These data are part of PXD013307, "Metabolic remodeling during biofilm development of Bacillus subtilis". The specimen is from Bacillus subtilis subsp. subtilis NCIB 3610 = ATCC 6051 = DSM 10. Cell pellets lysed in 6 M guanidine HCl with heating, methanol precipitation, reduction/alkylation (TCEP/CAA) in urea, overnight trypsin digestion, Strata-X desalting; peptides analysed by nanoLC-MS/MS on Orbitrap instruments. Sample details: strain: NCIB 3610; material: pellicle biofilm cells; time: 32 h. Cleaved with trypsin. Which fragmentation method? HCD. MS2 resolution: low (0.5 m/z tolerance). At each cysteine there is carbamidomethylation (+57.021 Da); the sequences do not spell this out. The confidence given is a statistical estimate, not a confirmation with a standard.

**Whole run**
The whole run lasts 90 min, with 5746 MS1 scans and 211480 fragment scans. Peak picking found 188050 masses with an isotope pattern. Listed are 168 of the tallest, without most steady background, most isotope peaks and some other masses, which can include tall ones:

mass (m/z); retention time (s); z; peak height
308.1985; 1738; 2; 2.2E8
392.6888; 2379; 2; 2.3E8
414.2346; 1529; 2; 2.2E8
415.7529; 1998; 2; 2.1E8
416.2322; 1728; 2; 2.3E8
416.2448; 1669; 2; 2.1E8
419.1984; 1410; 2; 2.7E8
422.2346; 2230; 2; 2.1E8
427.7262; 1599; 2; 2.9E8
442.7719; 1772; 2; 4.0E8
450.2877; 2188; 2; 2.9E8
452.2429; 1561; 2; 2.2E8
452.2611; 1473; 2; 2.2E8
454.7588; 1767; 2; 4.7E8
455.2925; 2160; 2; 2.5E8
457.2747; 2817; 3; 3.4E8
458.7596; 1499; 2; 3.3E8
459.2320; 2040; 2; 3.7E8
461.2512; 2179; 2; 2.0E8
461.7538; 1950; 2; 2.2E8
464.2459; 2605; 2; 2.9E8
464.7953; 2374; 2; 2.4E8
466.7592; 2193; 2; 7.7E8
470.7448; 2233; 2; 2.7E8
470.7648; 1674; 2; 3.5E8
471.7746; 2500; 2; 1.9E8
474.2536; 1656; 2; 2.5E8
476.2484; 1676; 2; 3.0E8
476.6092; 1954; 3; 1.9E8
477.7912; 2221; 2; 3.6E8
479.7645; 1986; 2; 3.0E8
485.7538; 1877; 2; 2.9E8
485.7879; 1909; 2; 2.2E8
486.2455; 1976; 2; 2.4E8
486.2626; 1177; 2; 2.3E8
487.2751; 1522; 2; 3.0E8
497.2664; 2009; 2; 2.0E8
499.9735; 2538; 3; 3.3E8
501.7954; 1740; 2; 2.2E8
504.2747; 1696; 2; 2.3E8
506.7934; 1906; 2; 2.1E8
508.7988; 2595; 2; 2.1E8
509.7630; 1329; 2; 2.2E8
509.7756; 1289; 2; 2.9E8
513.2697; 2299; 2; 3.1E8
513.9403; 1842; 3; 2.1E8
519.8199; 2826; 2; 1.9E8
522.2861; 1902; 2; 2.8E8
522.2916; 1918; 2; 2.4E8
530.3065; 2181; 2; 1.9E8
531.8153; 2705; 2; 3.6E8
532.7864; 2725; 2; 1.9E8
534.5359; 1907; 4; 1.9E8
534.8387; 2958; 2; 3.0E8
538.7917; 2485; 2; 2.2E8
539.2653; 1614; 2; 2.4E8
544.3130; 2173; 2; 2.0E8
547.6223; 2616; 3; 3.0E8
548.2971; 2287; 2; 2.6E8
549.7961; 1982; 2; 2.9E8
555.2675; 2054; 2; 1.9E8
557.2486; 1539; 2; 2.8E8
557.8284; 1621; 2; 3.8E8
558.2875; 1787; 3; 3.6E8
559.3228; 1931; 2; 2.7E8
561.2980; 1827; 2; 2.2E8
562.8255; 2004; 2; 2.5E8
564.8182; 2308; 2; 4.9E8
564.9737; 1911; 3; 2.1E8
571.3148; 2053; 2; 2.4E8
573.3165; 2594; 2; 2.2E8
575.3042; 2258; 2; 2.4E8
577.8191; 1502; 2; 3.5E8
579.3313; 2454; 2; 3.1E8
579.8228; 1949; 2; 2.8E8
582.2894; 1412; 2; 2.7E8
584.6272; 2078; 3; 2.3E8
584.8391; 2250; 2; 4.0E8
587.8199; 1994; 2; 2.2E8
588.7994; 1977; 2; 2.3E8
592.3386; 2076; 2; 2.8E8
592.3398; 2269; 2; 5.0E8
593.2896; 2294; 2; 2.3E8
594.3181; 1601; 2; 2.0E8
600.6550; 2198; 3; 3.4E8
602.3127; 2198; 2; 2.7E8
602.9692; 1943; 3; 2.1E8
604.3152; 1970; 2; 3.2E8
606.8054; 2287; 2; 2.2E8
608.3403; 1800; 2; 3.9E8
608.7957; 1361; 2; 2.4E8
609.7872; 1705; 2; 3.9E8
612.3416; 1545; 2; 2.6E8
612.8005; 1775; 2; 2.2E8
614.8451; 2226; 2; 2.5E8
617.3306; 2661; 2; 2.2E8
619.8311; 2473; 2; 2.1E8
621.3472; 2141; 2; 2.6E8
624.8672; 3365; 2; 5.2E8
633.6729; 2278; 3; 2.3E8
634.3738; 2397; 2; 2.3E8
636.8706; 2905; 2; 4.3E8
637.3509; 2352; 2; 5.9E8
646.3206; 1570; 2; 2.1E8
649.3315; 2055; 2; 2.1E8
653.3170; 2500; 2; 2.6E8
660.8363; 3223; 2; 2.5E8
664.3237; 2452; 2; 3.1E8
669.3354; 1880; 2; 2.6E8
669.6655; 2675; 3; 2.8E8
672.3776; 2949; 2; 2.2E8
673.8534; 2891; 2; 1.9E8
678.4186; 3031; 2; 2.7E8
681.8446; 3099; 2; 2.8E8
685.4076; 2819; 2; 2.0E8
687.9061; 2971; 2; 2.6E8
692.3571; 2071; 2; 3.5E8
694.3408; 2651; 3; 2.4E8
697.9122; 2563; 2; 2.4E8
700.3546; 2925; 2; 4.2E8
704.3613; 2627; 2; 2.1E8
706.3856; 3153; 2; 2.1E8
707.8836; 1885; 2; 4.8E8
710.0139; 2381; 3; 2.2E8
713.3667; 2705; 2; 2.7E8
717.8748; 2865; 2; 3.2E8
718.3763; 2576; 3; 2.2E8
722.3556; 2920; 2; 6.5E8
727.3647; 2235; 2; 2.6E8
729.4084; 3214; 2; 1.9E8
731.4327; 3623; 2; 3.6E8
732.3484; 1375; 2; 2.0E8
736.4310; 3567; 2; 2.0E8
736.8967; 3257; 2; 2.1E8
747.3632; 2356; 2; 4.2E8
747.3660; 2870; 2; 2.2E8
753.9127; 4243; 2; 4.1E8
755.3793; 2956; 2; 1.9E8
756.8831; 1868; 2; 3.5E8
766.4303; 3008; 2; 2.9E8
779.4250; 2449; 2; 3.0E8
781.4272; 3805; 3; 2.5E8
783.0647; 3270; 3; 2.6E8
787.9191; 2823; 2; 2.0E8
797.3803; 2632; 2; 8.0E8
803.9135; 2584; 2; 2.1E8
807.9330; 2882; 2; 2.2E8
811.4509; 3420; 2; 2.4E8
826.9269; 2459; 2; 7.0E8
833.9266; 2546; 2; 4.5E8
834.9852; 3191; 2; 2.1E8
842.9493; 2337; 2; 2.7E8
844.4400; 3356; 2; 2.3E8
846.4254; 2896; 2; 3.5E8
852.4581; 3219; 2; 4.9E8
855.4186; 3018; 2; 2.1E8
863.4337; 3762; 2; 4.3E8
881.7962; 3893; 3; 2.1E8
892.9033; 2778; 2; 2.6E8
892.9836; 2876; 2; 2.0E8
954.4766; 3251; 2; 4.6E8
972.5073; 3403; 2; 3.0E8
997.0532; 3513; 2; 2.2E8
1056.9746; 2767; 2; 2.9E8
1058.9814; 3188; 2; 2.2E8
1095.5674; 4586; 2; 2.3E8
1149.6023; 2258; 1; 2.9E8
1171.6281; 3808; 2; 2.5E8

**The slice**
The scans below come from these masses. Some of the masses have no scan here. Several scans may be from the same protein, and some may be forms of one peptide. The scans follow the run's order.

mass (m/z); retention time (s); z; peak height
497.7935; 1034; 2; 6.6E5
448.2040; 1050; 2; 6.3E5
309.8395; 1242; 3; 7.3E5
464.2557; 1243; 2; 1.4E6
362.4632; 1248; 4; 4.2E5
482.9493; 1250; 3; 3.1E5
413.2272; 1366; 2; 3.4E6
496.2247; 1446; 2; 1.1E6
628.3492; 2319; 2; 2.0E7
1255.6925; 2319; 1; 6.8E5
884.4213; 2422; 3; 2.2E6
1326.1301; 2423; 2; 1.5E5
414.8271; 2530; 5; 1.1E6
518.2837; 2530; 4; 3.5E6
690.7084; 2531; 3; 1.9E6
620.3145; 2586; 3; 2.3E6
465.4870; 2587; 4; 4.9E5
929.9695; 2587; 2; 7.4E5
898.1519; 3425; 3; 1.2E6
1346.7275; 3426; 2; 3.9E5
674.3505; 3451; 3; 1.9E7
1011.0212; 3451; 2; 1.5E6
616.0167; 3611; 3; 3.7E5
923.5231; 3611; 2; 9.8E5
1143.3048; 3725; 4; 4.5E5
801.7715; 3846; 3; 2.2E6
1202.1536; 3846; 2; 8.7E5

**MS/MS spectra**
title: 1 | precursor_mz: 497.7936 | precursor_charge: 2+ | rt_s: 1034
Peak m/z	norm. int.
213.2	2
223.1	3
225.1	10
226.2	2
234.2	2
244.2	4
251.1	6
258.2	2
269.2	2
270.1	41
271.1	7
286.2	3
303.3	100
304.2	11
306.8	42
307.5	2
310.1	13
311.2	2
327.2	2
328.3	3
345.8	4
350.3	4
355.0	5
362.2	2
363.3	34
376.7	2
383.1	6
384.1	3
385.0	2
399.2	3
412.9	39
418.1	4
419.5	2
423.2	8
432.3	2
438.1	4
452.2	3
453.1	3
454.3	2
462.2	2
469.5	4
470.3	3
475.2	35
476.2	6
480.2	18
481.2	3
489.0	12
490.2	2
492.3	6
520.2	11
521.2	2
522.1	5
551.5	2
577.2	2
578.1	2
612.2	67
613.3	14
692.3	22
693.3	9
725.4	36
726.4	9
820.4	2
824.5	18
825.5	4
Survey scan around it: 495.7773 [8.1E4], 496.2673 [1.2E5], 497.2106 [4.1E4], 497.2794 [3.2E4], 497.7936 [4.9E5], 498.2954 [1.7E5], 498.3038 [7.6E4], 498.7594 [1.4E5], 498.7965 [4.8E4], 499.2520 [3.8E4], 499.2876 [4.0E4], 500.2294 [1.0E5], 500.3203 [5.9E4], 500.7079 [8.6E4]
Peak assignments:
303.3 y2
612.2 y5
306.8 y5++
270.1 b3
412.9 y7++
725.4 y6
475.2 y4
363.3 y6++
692.3 b7
824.5 y7
613.3 y5 M+1
489.0 parent-H2O++
520.2 b5
693.3 b7 M+1
726.4 y6 M+1
492.3 a5
383.1 b4
476.2 y4 M+1
418.1 y3
825.5 y7 M+1
286.2 y2-NH3
521.2 b5 M+1
577.2 b6
820.4 b8
ID: GIVIHGDKR
Estimated confidence: secure, 99%
From: Bifunctional riboflavin kinase/FMN adenylyltransferase (ribC, P54575)

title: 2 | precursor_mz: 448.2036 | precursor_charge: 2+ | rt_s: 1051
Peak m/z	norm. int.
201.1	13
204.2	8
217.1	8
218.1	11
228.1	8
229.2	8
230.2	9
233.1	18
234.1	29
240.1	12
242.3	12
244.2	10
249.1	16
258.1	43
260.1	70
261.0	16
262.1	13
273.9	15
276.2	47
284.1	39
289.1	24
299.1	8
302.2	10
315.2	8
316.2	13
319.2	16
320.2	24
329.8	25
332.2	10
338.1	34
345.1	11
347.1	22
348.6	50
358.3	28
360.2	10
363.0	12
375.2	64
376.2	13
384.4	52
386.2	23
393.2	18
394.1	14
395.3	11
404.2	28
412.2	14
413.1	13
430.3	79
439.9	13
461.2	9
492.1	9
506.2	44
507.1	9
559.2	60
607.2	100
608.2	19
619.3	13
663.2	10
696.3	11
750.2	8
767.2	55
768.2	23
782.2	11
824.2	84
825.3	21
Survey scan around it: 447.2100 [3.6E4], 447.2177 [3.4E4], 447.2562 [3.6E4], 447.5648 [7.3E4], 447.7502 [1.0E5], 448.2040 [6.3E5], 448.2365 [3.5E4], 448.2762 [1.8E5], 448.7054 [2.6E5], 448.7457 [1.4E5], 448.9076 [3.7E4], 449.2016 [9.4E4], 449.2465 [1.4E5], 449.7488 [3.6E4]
Peak assignments:
607.2 y5
824.2 y7
375.2 y3
767.2 y6
384.4 y6++
276.2 y2
506.2 y4
289.1 b3
768.2 y6 M+1
825.3 y7 M+1
608.2 y5 M+1
376.2 y3 M+1
507.1 y4 M+1
750.2 y6-NH3
ID: AGCTMVEK
Estimated confidence: secure, 99%
From: Bifunctional riboflavin kinase/FMN adenylyltransferase (ribC, P54575)

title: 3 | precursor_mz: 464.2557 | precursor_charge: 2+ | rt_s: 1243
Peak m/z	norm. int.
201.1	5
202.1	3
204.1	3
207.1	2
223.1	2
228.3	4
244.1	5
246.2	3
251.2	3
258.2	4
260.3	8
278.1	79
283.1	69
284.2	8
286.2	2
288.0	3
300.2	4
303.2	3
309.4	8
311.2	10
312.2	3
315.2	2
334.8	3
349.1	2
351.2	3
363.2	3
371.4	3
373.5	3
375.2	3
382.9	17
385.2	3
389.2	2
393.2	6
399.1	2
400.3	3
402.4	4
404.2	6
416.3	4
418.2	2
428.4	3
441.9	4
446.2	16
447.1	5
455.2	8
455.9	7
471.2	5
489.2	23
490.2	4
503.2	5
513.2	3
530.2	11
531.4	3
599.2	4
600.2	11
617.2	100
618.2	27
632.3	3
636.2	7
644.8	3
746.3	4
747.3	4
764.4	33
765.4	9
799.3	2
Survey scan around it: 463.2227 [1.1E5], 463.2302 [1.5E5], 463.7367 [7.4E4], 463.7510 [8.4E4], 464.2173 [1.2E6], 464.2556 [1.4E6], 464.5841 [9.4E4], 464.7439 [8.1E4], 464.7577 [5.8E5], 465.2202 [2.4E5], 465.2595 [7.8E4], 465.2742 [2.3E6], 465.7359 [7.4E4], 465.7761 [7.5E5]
Peak assignments:
617.2 y5
283.1 a2
764.4 y6
618.2 y5 M+1
382.9 y6++
600.2 y5-NH3
530.2 y4
311.2 b2
765.4 y6 M+1
747.3 y6-NH3
746.3 y6-H2O
416.3 y3
531.4 y4 M+1
303.2 y2
513.2 y4-NH3
ID: YFSNLRK
Estimated confidence: secure, 99%
From: Bifunctional riboflavin kinase/FMN adenylyltransferase (ribC, P54575)

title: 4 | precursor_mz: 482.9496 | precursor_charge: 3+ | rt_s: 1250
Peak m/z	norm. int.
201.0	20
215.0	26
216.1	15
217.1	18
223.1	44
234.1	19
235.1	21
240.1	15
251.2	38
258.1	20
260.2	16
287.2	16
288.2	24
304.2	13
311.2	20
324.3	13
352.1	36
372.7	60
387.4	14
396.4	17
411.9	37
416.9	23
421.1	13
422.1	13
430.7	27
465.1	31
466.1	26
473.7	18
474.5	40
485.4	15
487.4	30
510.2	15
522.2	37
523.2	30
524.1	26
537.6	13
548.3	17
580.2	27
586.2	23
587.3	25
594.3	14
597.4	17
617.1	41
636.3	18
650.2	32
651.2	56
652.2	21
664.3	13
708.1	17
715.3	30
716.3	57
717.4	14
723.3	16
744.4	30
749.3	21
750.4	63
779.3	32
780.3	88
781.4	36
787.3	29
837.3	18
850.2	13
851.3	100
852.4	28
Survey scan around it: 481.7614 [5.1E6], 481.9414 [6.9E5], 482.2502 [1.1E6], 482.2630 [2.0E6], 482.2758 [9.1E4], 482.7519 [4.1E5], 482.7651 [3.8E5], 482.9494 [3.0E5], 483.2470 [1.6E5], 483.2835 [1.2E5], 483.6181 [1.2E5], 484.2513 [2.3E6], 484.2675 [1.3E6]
Peak assignments:
372.7 y6++
651.2 b11++
617.1 y10++
411.9 y10+++
352.1 b3 or b6++
465.1 b4
744.4 y6
215.0 b2
548.3 y9++ or b5-H2O
260.2 y2
510.2 y4
594.3 b10++
324.3 y5++ or a3
ID: TIHITHPHHLIK
Estimated confidence: secure, 99%
From: Bifunctional riboflavin kinase/FMN adenylyltransferase (ribC, P54575)

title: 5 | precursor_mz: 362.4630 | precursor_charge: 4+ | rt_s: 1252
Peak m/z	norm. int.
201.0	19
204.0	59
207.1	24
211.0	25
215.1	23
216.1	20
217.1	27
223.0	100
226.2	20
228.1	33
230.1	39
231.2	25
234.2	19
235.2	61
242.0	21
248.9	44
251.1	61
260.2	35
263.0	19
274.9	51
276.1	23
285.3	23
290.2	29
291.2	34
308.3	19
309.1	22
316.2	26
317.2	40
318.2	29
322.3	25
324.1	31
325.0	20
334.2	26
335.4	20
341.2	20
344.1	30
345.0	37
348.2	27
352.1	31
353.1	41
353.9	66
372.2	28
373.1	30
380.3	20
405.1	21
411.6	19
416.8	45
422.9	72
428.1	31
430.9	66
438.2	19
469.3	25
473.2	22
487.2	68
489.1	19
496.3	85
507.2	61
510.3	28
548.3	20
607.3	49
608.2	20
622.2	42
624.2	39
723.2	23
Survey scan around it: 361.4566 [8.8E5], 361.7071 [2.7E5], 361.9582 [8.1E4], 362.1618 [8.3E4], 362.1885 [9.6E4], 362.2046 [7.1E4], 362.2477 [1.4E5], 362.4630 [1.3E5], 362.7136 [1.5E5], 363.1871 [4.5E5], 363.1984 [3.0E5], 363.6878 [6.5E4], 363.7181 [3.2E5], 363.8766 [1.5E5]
Same neutral mass as scan 4, at another charge and at about the same time. Recurring here: scan 4's b2, y2 and y4.
Peak assignments:
260.2 y2
352.1 b3 or b6++
373.1 y6++ or y3
510.3 y4
334.2 b3-H2O
469.3 b8++
215.1 b2
548.3 y9++ or b5-H2O
ID: TIHITHPHHLIK
Estimated confidence: probable, 95%
From: Bifunctional riboflavin kinase/FMN adenylyltransferase (ribC, P54575)

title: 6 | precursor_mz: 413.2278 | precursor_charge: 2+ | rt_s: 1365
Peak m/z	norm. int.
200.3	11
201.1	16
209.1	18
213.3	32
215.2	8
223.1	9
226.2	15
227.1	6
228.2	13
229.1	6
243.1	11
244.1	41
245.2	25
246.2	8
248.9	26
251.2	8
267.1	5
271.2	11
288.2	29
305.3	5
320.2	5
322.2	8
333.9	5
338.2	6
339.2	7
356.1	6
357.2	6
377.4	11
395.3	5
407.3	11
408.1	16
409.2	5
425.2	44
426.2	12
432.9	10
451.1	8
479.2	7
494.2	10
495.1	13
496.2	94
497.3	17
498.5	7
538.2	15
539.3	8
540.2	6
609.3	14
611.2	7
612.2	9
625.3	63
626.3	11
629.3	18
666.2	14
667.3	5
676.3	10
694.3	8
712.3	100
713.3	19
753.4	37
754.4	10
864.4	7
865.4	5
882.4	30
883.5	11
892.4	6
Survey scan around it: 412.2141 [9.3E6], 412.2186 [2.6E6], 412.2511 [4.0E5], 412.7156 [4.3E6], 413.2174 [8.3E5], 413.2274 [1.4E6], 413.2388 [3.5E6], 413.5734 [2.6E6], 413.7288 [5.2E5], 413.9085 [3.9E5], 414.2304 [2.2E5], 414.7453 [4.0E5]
Peak assignments:
712.3 y6
625.3 y5
288.2 y2 or b3
713.3 y6 M+1
201.1 b2
538.2 y4 or b5
626.3 y5 M+1
694.3 y6-H2O
451.1 y3
357.2 b4-H2O
ID: ISSSYIR
Estimated confidence: secure, 98%
From: Bifunctional riboflavin kinase/FMN adenylyltransferase (ribC, P54575)

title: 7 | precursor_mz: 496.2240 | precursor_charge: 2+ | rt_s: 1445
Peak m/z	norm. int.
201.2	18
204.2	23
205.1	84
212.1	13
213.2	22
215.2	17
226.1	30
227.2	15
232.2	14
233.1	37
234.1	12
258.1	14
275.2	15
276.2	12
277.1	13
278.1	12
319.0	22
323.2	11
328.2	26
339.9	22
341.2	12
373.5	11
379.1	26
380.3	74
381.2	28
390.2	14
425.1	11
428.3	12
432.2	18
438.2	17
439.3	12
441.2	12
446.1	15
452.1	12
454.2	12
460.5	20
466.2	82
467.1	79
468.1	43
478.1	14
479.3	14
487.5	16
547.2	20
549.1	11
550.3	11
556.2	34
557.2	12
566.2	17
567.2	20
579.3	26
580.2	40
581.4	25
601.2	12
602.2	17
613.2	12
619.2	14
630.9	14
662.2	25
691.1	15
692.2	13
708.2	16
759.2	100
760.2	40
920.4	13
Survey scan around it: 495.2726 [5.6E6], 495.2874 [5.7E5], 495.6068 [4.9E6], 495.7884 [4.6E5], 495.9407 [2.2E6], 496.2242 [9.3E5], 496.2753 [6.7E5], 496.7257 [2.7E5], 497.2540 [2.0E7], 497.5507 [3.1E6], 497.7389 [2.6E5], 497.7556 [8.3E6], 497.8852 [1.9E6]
Peak assignments:
759.2 y7
205.1 a2
380.3 y7++
760.2 y7 M+1
233.1 b2
662.2 y6
204.2 y2
319.0 y3
547.2 y5
432.2 y4
215.2 b2-H2O
ID: TMPDDLDGK
Estimated confidence: secure, 99%
From: Bifunctional riboflavin kinase/FMN adenylyltransferase (ribC, P54575)

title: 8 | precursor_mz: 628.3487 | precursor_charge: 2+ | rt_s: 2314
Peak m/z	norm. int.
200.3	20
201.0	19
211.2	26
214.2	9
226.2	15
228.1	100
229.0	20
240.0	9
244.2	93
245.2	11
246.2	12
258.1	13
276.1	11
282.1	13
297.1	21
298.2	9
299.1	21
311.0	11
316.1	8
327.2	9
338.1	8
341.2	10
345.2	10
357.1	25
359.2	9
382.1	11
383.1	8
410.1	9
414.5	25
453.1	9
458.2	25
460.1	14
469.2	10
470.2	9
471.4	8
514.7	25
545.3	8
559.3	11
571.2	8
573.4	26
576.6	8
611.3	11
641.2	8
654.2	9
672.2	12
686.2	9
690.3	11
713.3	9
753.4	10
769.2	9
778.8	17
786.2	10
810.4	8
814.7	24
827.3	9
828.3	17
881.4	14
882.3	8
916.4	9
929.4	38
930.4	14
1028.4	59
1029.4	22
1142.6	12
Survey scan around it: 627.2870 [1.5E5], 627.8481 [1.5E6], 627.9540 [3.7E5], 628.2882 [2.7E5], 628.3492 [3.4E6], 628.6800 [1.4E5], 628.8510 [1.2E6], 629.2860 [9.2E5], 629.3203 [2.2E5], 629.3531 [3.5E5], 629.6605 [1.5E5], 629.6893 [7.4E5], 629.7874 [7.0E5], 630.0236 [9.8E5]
Peak assignments:
228.1 b2
244.2 y2
1028.4 y9
929.4 y8
211.2 b2-NH3
514.7 y9++
357.1 y3
1029.4 y9 M+1
299.1 a3
226.2 y2-H2O
881.4 b8-H2O
930.4 y8 M+1
1142.6 y10
786.2 b7
327.2 b3
713.3 y6
641.2 b6-NH3
ID: INVDTDQIIPK
Estimated confidence: secure, 99%
From: 3-isopropylmalate dehydratase small subunit (leuD, P94568)

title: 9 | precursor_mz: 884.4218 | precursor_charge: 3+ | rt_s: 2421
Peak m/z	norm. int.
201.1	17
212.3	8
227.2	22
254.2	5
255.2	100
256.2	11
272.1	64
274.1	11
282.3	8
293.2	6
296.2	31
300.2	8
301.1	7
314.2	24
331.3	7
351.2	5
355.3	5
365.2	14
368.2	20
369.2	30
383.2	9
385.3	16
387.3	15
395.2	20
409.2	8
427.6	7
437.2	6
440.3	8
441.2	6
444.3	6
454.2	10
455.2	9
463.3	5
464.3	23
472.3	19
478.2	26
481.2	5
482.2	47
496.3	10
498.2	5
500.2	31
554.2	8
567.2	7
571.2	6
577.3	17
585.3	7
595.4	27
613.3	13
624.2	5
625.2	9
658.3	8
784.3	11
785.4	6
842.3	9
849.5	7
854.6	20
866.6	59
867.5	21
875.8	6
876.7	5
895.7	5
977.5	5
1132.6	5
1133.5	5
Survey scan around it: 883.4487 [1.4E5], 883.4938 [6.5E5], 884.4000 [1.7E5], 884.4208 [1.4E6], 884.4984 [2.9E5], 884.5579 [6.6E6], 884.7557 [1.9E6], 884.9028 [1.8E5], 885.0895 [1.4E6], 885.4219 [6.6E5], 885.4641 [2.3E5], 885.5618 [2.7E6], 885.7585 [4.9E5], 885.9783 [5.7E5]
Peak assignments:
272.1 a3
201.1 b2
784.3 y6
454.2 b5-NH3 or y11+++
282.3 b3-H2O
300.2 b3
785.4 y6 M+1
ID: AEVNGEVYNGVCNIGYKPTFYEK
Estimated confidence: probable, 90%
From: Bifunctional riboflavin kinase/FMN adenylyltransferase (ribC, P54575)

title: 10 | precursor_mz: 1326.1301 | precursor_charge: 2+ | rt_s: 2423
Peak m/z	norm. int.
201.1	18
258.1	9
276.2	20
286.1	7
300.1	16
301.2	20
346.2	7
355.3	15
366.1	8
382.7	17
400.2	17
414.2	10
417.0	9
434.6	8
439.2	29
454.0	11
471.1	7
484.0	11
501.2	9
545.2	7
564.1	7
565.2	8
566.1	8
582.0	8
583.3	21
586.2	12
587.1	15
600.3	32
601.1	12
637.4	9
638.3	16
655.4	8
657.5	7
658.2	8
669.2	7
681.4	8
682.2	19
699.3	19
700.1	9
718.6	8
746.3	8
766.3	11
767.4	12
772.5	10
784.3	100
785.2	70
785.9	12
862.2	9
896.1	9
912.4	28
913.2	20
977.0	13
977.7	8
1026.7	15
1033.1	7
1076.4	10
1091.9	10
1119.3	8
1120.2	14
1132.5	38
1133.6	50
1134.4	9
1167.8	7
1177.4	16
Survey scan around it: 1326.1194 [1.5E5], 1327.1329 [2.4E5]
Same neutral mass as scan 9, at another charge and at about the same time. Shared peaks include that scan's b2, b3 and y6.
Peak assignments:
784.3 y6
1132.5 y9 or b11
600.3 b6
439.2 y3
912.4 y7
583.3 b6-NH3
913.2 y7 M+1
276.2 y2
699.3 b7
682.2 b7-NH3
201.1 b2
300.1 b3
1026.7 y17++
977.0 y16++
601.1 b6 M+1
586.2 y4
766.3 y6-H2O
414.2 b4
862.2 b8
258.1 y2-H2O
700.1 b7 M+1
681.4 b7-H2O
471.1 b5
669.2 y5-H2O
ID: AEVNGEVYNGVCNIGYKPTFYEK
Estimated confidence: secure, 99%
From: Bifunctional riboflavin kinase/FMN adenylyltransferase (ribC, P54575)

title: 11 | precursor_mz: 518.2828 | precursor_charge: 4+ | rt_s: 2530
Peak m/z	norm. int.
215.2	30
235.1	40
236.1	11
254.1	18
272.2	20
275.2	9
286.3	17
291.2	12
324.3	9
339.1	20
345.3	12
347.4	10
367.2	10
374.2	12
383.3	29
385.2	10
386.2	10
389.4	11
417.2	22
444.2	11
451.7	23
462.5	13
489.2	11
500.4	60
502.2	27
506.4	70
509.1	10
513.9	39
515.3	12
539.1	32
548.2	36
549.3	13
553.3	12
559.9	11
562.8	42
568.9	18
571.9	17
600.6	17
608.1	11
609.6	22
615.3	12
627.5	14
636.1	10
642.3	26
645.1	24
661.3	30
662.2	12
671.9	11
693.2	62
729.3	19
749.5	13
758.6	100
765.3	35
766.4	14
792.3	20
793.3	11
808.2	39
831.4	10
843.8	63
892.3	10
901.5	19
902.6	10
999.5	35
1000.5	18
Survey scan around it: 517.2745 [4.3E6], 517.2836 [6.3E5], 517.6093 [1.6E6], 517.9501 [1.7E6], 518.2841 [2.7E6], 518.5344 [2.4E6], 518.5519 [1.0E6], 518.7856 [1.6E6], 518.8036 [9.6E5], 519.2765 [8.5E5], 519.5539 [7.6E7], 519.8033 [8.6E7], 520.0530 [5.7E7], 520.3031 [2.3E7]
Peak assignments:
758.6 y13++
843.8 y15++
693.2 y12++
500.4 y9++
562.8 y15+++
513.9 parent-H2O++++
808.2 y14++
999.5 y9
765.3 y7
539.1 y14+++
383.3 y7++
642.3 y11++
272.2 b3
568.9 y10++
254.1 b3-H2O
1000.5 y9 M+1
766.4 y7 M+1
345.3 y3
444.2 y4
671.9 y18+++
367.2 b4-H2O
385.2 b4
ID: GLTLAVMTFHPHPSHVLGR
Estimated confidence: secure, 99%
From: Bifunctional riboflavin kinase/FMN adenylyltransferase (ribC, P54575)

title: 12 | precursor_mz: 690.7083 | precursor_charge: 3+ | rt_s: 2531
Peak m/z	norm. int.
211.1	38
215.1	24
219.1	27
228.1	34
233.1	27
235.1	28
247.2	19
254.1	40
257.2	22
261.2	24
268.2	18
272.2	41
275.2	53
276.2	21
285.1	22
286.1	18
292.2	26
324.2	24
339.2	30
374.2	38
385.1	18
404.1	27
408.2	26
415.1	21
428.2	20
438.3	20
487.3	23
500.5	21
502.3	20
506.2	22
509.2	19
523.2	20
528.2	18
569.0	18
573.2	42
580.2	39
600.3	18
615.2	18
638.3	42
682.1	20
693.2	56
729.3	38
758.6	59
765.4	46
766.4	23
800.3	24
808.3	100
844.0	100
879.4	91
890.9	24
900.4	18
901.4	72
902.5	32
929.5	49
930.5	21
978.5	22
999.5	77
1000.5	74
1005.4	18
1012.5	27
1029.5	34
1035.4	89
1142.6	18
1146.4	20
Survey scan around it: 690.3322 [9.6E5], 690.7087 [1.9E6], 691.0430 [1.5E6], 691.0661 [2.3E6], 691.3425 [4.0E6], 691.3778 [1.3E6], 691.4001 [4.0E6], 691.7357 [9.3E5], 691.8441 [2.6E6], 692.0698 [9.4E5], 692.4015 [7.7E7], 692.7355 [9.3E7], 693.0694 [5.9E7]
The same neutral mass as scan 11, at another charge and at about the same time. Recurring here: scan 11's b4, y7, y9, y9++, y10++, y12++, y13++ and y14++.
Peak assignments:
808.3 y14++
999.5 y9
758.6 y13++
693.2 y12++
765.4 y7
272.2 b3
254.1 b3-H2O
215.1 y2-NH3
766.4 y7 M+1
506.2 y13+++
500.5 y9++
438.3 b5-H2O
900.4 y16++
385.1 b4
569.0 y10++
ID: GLTLAVMTFHPHPSHVLGR
Estimated confidence: secure, 99%
From: Bifunctional riboflavin kinase/FMN adenylyltransferase (ribC, P54575)

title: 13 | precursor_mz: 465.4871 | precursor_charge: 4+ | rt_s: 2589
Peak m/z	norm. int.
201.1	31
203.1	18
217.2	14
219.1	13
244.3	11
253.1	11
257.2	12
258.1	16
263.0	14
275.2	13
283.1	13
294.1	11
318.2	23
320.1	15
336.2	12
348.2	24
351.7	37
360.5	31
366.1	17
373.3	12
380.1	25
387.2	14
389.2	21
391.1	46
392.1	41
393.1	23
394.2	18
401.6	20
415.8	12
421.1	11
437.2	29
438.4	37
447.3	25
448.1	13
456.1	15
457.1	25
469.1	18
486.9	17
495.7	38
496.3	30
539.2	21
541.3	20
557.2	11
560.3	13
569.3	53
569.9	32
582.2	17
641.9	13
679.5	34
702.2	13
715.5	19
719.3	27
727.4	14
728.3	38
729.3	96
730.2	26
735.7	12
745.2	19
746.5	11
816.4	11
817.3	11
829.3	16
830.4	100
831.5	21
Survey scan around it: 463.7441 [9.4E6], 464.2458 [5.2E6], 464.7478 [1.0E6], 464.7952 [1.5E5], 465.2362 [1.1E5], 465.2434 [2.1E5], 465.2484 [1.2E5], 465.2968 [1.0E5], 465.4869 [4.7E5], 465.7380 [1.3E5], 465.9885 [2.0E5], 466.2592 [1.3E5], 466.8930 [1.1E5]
Peak assignments:
569.3 y10++
495.7 y9++
438.4 y8++
679.5 y12++
360.5 y6++
719.3 y6
318.2 b3
389.2 b4
541.3 b6-H2O
469.1 y4
582.2 y5
275.2 y2
257.2 y2-H2O
ID: SVMALGYFDGVHLGHQK
Estimated confidence: secure, 99%
From: Bifunctional riboflavin kinase/FMN adenylyltransferase (ribC, P54575)

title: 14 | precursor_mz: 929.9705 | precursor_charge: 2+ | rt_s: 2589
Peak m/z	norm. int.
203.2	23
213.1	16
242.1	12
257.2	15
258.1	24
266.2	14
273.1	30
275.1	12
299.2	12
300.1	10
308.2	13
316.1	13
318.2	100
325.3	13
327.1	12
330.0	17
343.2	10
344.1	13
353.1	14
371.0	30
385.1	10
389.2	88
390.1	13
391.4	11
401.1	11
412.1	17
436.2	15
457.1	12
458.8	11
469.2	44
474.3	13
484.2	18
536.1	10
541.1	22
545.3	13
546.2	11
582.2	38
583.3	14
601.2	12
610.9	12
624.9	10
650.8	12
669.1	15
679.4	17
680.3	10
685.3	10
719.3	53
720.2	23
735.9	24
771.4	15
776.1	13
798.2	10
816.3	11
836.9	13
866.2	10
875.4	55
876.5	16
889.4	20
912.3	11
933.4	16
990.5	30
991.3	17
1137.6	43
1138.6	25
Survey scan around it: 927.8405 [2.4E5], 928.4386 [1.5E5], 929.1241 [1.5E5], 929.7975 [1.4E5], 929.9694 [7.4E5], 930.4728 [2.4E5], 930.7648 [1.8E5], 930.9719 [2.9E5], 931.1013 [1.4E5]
The same neutral mass as scan 13, in a different charge state and at about the same time. Recurring here: scan 13's b3, b4, y2, y4, y5, y6 and y12++.
Peak assignments:
318.2 b3
389.2 b4
875.4 y8
719.3 y6
469.2 y4
1137.6 y10
582.2 y5
371.0 b4-H2O
990.5 y9
1138.6 y10 M+1
258.1 y2-NH3
735.9 y13++
720.2 y6 M+1
484.2 b5-H2O
679.4 y12++
412.1 y3
876.5 y8 M+1
257.2 y2-H2O
771.4 y14++
583.3 y5 M+1
836.9 y15++
390.1 b4 M+1
474.3 a5
650.8 y11++
275.1 y2
ID: SVMALGYFDGVHLGHQK
Estimated confidence: secure, 99%
From: Bifunctional riboflavin kinase/FMN adenylyltransferase (ribC, P54575)

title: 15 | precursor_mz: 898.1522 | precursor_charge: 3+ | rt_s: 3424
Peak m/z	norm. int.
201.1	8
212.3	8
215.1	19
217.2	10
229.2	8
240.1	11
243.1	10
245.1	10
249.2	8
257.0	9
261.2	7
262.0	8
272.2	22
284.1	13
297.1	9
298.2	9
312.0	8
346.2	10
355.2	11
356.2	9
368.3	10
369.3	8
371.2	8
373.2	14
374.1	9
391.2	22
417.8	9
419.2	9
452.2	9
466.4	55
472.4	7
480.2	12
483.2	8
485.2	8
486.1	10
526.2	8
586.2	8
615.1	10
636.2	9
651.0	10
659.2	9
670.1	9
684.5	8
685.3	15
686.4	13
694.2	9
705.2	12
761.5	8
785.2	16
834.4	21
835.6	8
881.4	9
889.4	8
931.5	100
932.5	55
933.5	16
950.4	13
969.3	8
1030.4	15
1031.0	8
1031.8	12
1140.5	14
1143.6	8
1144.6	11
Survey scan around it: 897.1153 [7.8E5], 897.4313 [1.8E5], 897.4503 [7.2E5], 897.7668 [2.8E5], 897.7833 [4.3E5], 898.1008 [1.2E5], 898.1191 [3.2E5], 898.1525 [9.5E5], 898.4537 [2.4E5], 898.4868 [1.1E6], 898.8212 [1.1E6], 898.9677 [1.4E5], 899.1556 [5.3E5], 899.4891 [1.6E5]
Peak assignments:
931.5 y9
466.4 y9++
932.5 y9 M+1
272.2 b3
391.2 a4
834.4 y8
215.1 b2
1030.4 y10
480.2 y4
636.2 y6
417.8 y8++
419.2 b4
881.4 b17++
1143.6 y11
969.3 b19-H2O++
ID: TIGFPTANVGLNNSYIVPPTGVYAVK
Estimated confidence: probable, 90%
From: Bifunctional riboflavin kinase/FMN adenylyltransferase (ribC, P54575)

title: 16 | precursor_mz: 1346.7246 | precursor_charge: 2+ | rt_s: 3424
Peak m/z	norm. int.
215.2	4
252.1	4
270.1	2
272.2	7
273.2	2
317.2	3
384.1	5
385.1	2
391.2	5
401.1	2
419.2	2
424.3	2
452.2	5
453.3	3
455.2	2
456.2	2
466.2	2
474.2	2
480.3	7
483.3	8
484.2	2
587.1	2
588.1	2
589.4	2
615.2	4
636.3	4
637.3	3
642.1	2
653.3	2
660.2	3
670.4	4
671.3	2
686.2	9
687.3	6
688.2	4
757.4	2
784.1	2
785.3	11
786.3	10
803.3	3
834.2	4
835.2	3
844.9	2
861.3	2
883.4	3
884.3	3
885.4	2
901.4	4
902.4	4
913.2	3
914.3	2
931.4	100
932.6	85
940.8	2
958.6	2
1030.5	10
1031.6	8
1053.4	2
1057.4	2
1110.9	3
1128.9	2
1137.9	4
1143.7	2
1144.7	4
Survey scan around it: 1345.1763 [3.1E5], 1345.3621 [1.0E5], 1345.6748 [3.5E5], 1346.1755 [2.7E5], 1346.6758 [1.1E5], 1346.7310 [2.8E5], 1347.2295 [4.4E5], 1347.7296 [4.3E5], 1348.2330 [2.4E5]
The same neutral mass as scan 15, in a different charge state and at about the same time. Shared peaks include that scan's b2, b3, y4, y6, y9, y10 and y11.
Peak assignments:
931.4 y9
785.3 b8-NH3
1030.5 y10
1031.6 y10 M+1
480.3 y4
272.2 b3
391.2 a4
901.4 b9
670.4 b7-H2O
636.3 y6
215.2 b2
884.3 b9-NH3
317.2 y3
660.2 a7
883.4 b9-H2O
589.4 a6
958.6 b10
671.3 b7-H2O M+1
401.1 b4-H2O
885.4 b9-NH3 M+1
1143.7 y11
ID: TIGFPTANVGLNNSYIVPPTGVYAVK
Estimated confidence: secure, 99%
From: Bifunctional riboflavin kinase/FMN adenylyltransferase (ribC, P54575)

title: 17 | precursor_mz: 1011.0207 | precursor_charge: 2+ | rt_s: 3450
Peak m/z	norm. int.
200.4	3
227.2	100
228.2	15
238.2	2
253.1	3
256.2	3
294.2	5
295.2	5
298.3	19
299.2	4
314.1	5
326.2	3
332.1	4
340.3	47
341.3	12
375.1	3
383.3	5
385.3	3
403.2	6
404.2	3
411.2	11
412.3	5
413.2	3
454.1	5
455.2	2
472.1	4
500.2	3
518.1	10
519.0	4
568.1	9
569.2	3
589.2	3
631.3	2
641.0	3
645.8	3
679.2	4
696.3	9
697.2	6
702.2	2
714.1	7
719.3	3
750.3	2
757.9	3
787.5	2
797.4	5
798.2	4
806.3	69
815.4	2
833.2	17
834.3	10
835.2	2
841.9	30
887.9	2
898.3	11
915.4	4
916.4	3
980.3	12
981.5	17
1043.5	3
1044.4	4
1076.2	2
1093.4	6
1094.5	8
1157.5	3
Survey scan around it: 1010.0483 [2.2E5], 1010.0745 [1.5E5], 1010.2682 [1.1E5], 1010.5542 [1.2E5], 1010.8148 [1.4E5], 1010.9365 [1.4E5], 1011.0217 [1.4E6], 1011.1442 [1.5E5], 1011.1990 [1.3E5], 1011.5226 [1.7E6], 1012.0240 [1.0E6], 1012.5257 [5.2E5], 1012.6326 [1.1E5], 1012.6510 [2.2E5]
Peak assignments:
227.2 b2
806.3 y13++
340.3 b3
841.9 y14++
833.2 y6
980.3 y7
411.2 b4
898.3 y15++
834.3 y6 M+1
568.1 y4
696.3 y5
1093.4 y8
383.3 a4
454.1 y3
294.2 y2
679.2 y5-NH3
569.2 y4 M+1
815.4 y6-H2O
ID: IIIAPSFADIFHQNCFK
Estimated confidence: secure, 99%
From: 3-isopropylmalate dehydratase small subunit (leuD, P94568)

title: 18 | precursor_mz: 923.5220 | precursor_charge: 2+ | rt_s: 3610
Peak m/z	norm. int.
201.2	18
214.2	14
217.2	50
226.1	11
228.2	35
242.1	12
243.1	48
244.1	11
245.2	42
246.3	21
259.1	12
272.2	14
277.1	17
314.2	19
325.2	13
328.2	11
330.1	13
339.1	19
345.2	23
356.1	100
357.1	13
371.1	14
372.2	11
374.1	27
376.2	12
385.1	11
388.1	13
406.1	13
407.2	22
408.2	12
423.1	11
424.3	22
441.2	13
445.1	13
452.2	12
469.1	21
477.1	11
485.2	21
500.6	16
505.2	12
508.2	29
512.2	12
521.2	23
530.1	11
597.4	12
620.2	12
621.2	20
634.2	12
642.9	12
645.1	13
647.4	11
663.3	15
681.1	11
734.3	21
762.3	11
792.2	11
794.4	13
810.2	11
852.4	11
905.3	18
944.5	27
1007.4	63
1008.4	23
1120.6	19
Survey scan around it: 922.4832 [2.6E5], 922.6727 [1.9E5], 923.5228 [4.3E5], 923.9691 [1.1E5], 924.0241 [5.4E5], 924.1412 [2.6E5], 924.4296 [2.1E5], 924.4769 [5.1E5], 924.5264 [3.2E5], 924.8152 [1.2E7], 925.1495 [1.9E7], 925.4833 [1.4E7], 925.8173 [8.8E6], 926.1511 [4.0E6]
Peak assignments:
356.1 b3
1007.4 y9
228.2 b2
508.2 y4
1008.4 y9 M+1
345.2 y3
469.1 b4
621.2 y5
339.1 b3-NH3
1120.6 y10
357.1 b3 M+1
441.2 a4
452.2 b4-NH3
328.2 a3 or y3-NH3
ID: INQIEQLGTEVLYVVK
Estimated confidence: secure, 99%
From: Bifunctional riboflavin kinase/FMN adenylyltransferase (ribC, P54575)

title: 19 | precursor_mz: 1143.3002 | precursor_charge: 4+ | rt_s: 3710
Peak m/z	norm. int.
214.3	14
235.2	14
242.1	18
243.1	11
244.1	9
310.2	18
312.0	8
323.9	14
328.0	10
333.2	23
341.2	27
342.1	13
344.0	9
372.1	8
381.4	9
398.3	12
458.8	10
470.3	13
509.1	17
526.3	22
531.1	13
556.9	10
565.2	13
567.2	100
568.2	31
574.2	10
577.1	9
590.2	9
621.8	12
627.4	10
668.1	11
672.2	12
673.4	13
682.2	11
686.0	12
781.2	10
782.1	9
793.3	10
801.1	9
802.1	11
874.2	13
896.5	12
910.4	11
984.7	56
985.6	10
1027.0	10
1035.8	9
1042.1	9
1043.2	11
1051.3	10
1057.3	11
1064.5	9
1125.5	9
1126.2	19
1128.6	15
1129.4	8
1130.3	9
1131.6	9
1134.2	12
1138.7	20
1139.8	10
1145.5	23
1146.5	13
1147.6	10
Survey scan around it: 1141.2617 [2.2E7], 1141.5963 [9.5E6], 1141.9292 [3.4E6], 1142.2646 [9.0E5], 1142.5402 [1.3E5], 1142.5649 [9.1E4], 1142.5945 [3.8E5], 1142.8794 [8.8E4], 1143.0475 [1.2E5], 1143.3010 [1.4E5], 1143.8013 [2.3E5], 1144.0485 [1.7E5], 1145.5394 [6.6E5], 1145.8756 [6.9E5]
Peak assignments:
567.2 y4
568.2 y4 M+1
341.2 b3
333.2 y2
526.3 b5
1138.7 parent-H2O++++
1126.2 y19++
242.1 b2
470.3 y3
398.3 b4
682.2 y5
910.4 y7
ID: QLVGQYENQSLQMTVDLENQLIHDSEGNQISFEVDPHWK with an M+1 precursor
Estimated confidence: favoured, 80%
Other candidates: other, outside chance, 20%
From: 3-isopropylmalate dehydratase small subunit (leuD, P94568), if the peptide is right

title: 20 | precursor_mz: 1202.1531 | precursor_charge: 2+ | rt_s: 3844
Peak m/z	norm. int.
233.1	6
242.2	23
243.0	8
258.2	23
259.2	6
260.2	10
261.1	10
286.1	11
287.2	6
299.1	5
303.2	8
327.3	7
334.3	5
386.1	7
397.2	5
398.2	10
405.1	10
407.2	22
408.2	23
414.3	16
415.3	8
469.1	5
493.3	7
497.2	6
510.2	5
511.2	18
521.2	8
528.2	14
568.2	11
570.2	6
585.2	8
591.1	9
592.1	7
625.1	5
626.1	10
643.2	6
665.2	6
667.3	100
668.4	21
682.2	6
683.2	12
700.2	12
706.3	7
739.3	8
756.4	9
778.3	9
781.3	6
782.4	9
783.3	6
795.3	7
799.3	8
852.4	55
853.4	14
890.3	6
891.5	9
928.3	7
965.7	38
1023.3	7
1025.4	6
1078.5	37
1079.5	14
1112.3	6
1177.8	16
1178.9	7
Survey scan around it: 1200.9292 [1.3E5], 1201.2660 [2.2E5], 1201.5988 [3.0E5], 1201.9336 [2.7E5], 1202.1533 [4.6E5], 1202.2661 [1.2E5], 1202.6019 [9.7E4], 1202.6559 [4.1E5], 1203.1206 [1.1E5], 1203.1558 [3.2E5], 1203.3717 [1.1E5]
Peak assignments:
667.3 y5
852.4 y7
965.7 y8
1078.5 y9
258.2 a3
242.2 y2-H2O
407.2 y3
668.4 y5 M+1
511.2 b5-NH3
414.3 b4
1177.8 y10
853.4 y7 M+1
528.2 b5
1079.5 y9 M+1
700.2 b7
683.2 b7-NH3
286.1 b3
568.2 b6-NH3
260.2 y2
782.4 b8-NH3
778.3 y6-NH3
799.3 b8
585.2 b6
928.3 b9
795.3 y6
1178.9 y10 M+1
386.1 a4
570.2 y4
682.2 b7-H2O
781.3 b8-H2O
510.2 b5-H2O
397.2 b4-NH3
ID: TALQNGDVELANVLLGQPYFIK
Estimated confidence: secure, 99%
From: Bifunctional riboflavin kinase/FMN adenylyltransferase (ribC, P54575)

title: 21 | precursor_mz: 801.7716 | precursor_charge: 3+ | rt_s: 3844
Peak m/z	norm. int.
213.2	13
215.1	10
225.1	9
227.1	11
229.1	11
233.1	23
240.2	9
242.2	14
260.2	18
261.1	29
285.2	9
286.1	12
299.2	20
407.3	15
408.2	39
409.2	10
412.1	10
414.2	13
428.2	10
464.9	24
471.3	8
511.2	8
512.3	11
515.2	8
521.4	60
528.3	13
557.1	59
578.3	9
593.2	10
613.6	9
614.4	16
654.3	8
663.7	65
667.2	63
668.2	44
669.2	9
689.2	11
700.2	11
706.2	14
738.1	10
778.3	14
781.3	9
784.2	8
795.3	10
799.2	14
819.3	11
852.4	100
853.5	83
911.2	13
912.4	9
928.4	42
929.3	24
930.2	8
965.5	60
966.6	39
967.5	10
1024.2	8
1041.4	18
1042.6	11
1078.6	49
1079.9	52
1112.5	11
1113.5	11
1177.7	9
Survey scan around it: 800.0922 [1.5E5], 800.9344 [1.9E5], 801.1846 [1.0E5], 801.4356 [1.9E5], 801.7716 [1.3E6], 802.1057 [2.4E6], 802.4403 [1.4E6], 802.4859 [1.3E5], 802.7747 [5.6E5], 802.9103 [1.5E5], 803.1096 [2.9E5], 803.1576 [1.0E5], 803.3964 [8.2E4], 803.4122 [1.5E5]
Same neutral mass as scan 20, in a different charge state and at about the same time. Recurring here: scan 20's y2, y3, y5, y6, y7, y8, y9 and y10.
Peak assignments:
852.4 y7
663.7 b13++
667.2 y5
965.5 y8
521.4 b10++
557.1 b11++
1078.6 y9
928.4 b9
966.6 y8 M+1
929.3 b9 M+1
1041.4 b10
260.2 y2
407.3 y3
778.3 y6-NH3
528.3 b5
414.2 b4
286.1 b3
1042.6 b10 M+1
1112.5 b11
700.2 b7
795.3 y6
1177.7 y10
781.3 b8-H2O
511.2 b5-NH3
654.3 b13-H2O++
ID: TALQNGDVELANVLLGQPYFIK
Estimated confidence: secure, 99%
From: Bifunctional riboflavin kinase/FMN adenylyltransferase (ribC, P54575)

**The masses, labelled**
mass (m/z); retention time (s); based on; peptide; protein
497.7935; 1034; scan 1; GIVIHGDKR; ribC
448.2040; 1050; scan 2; AGCTMVEK; ribC
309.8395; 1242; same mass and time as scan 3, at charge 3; YFSNLRK; ribC
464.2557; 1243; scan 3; YFSNLRK; ribC
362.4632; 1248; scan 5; TIHITHPHHLIK; ribC
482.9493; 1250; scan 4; TIHITHPHHLIK; ribC
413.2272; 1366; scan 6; ISSSYIR; ribC
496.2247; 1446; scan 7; TMPDDLDGK; ribC
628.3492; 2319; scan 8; INVDTDQIIPK; leuD
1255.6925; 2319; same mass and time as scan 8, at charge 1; INVDTDQIIPK; leuD
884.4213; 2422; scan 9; AEVNGEVYNGVCNIGYKPTFYEK; ribC
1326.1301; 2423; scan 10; AEVNGEVYNGVCNIGYKPTFYEK; ribC
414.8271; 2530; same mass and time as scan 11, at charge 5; GLTLAVMTFHPHPSHVLGR; ribC
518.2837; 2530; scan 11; GLTLAVMTFHPHPSHVLGR; ribC
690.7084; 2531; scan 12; GLTLAVMTFHPHPSHVLGR; ribC
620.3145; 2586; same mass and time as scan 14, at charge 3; SVMALGYFDGVHLGHQK; ribC
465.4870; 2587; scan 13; SVMALGYFDGVHLGHQK; ribC
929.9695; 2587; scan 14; SVMALGYFDGVHLGHQK; ribC
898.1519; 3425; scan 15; TIGFPTANVGLNNSYIVPPTGVYAVK; ribC
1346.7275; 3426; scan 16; TIGFPTANVGLNNSYIVPPTGVYAVK; ribC
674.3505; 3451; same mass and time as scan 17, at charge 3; IIIAPSFADIFHQNCFK; leuD
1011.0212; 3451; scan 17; IIIAPSFADIFHQNCFK; leuD
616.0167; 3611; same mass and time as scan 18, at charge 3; INQIEQLGTEVLYVVK; ribC
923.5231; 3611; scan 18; INQIEQLGTEVLYVVK; ribC
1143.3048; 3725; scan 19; QLVGQYENQSLQMTVDLENQLIHDSEGNQISFEVDPHWK with an M+1 precursor (uncertain); leuD, if the peptide is right
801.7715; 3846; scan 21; TALQNGDVELANVLLGQPYFIK; ribC
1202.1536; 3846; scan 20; TALQNGDVELANVLLGQPYFIK; ribC

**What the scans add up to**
- Scans 1, 2, 3, 4, 5, 6, 7, 9, 10, 11, 12, 13, 14, 15, 16, 18, 20 and 21: 12 peptides of Bifunctional riboflavin kinase/FMN adenylyltransferase (ribC, P54575). These scans cover residues 3-14, 20-36, 49-67, 82-97, 141-157, 165-202, 205-253 and 310-316 of its 316 residues.
- Scans 8 and 17: 2 peptides of 3-isopropylmalate dehydratase small subunit (leuD, P94568). These scans cover residues 17-27 and 97-113 of its 199 residues. Scan 19 may belong here too.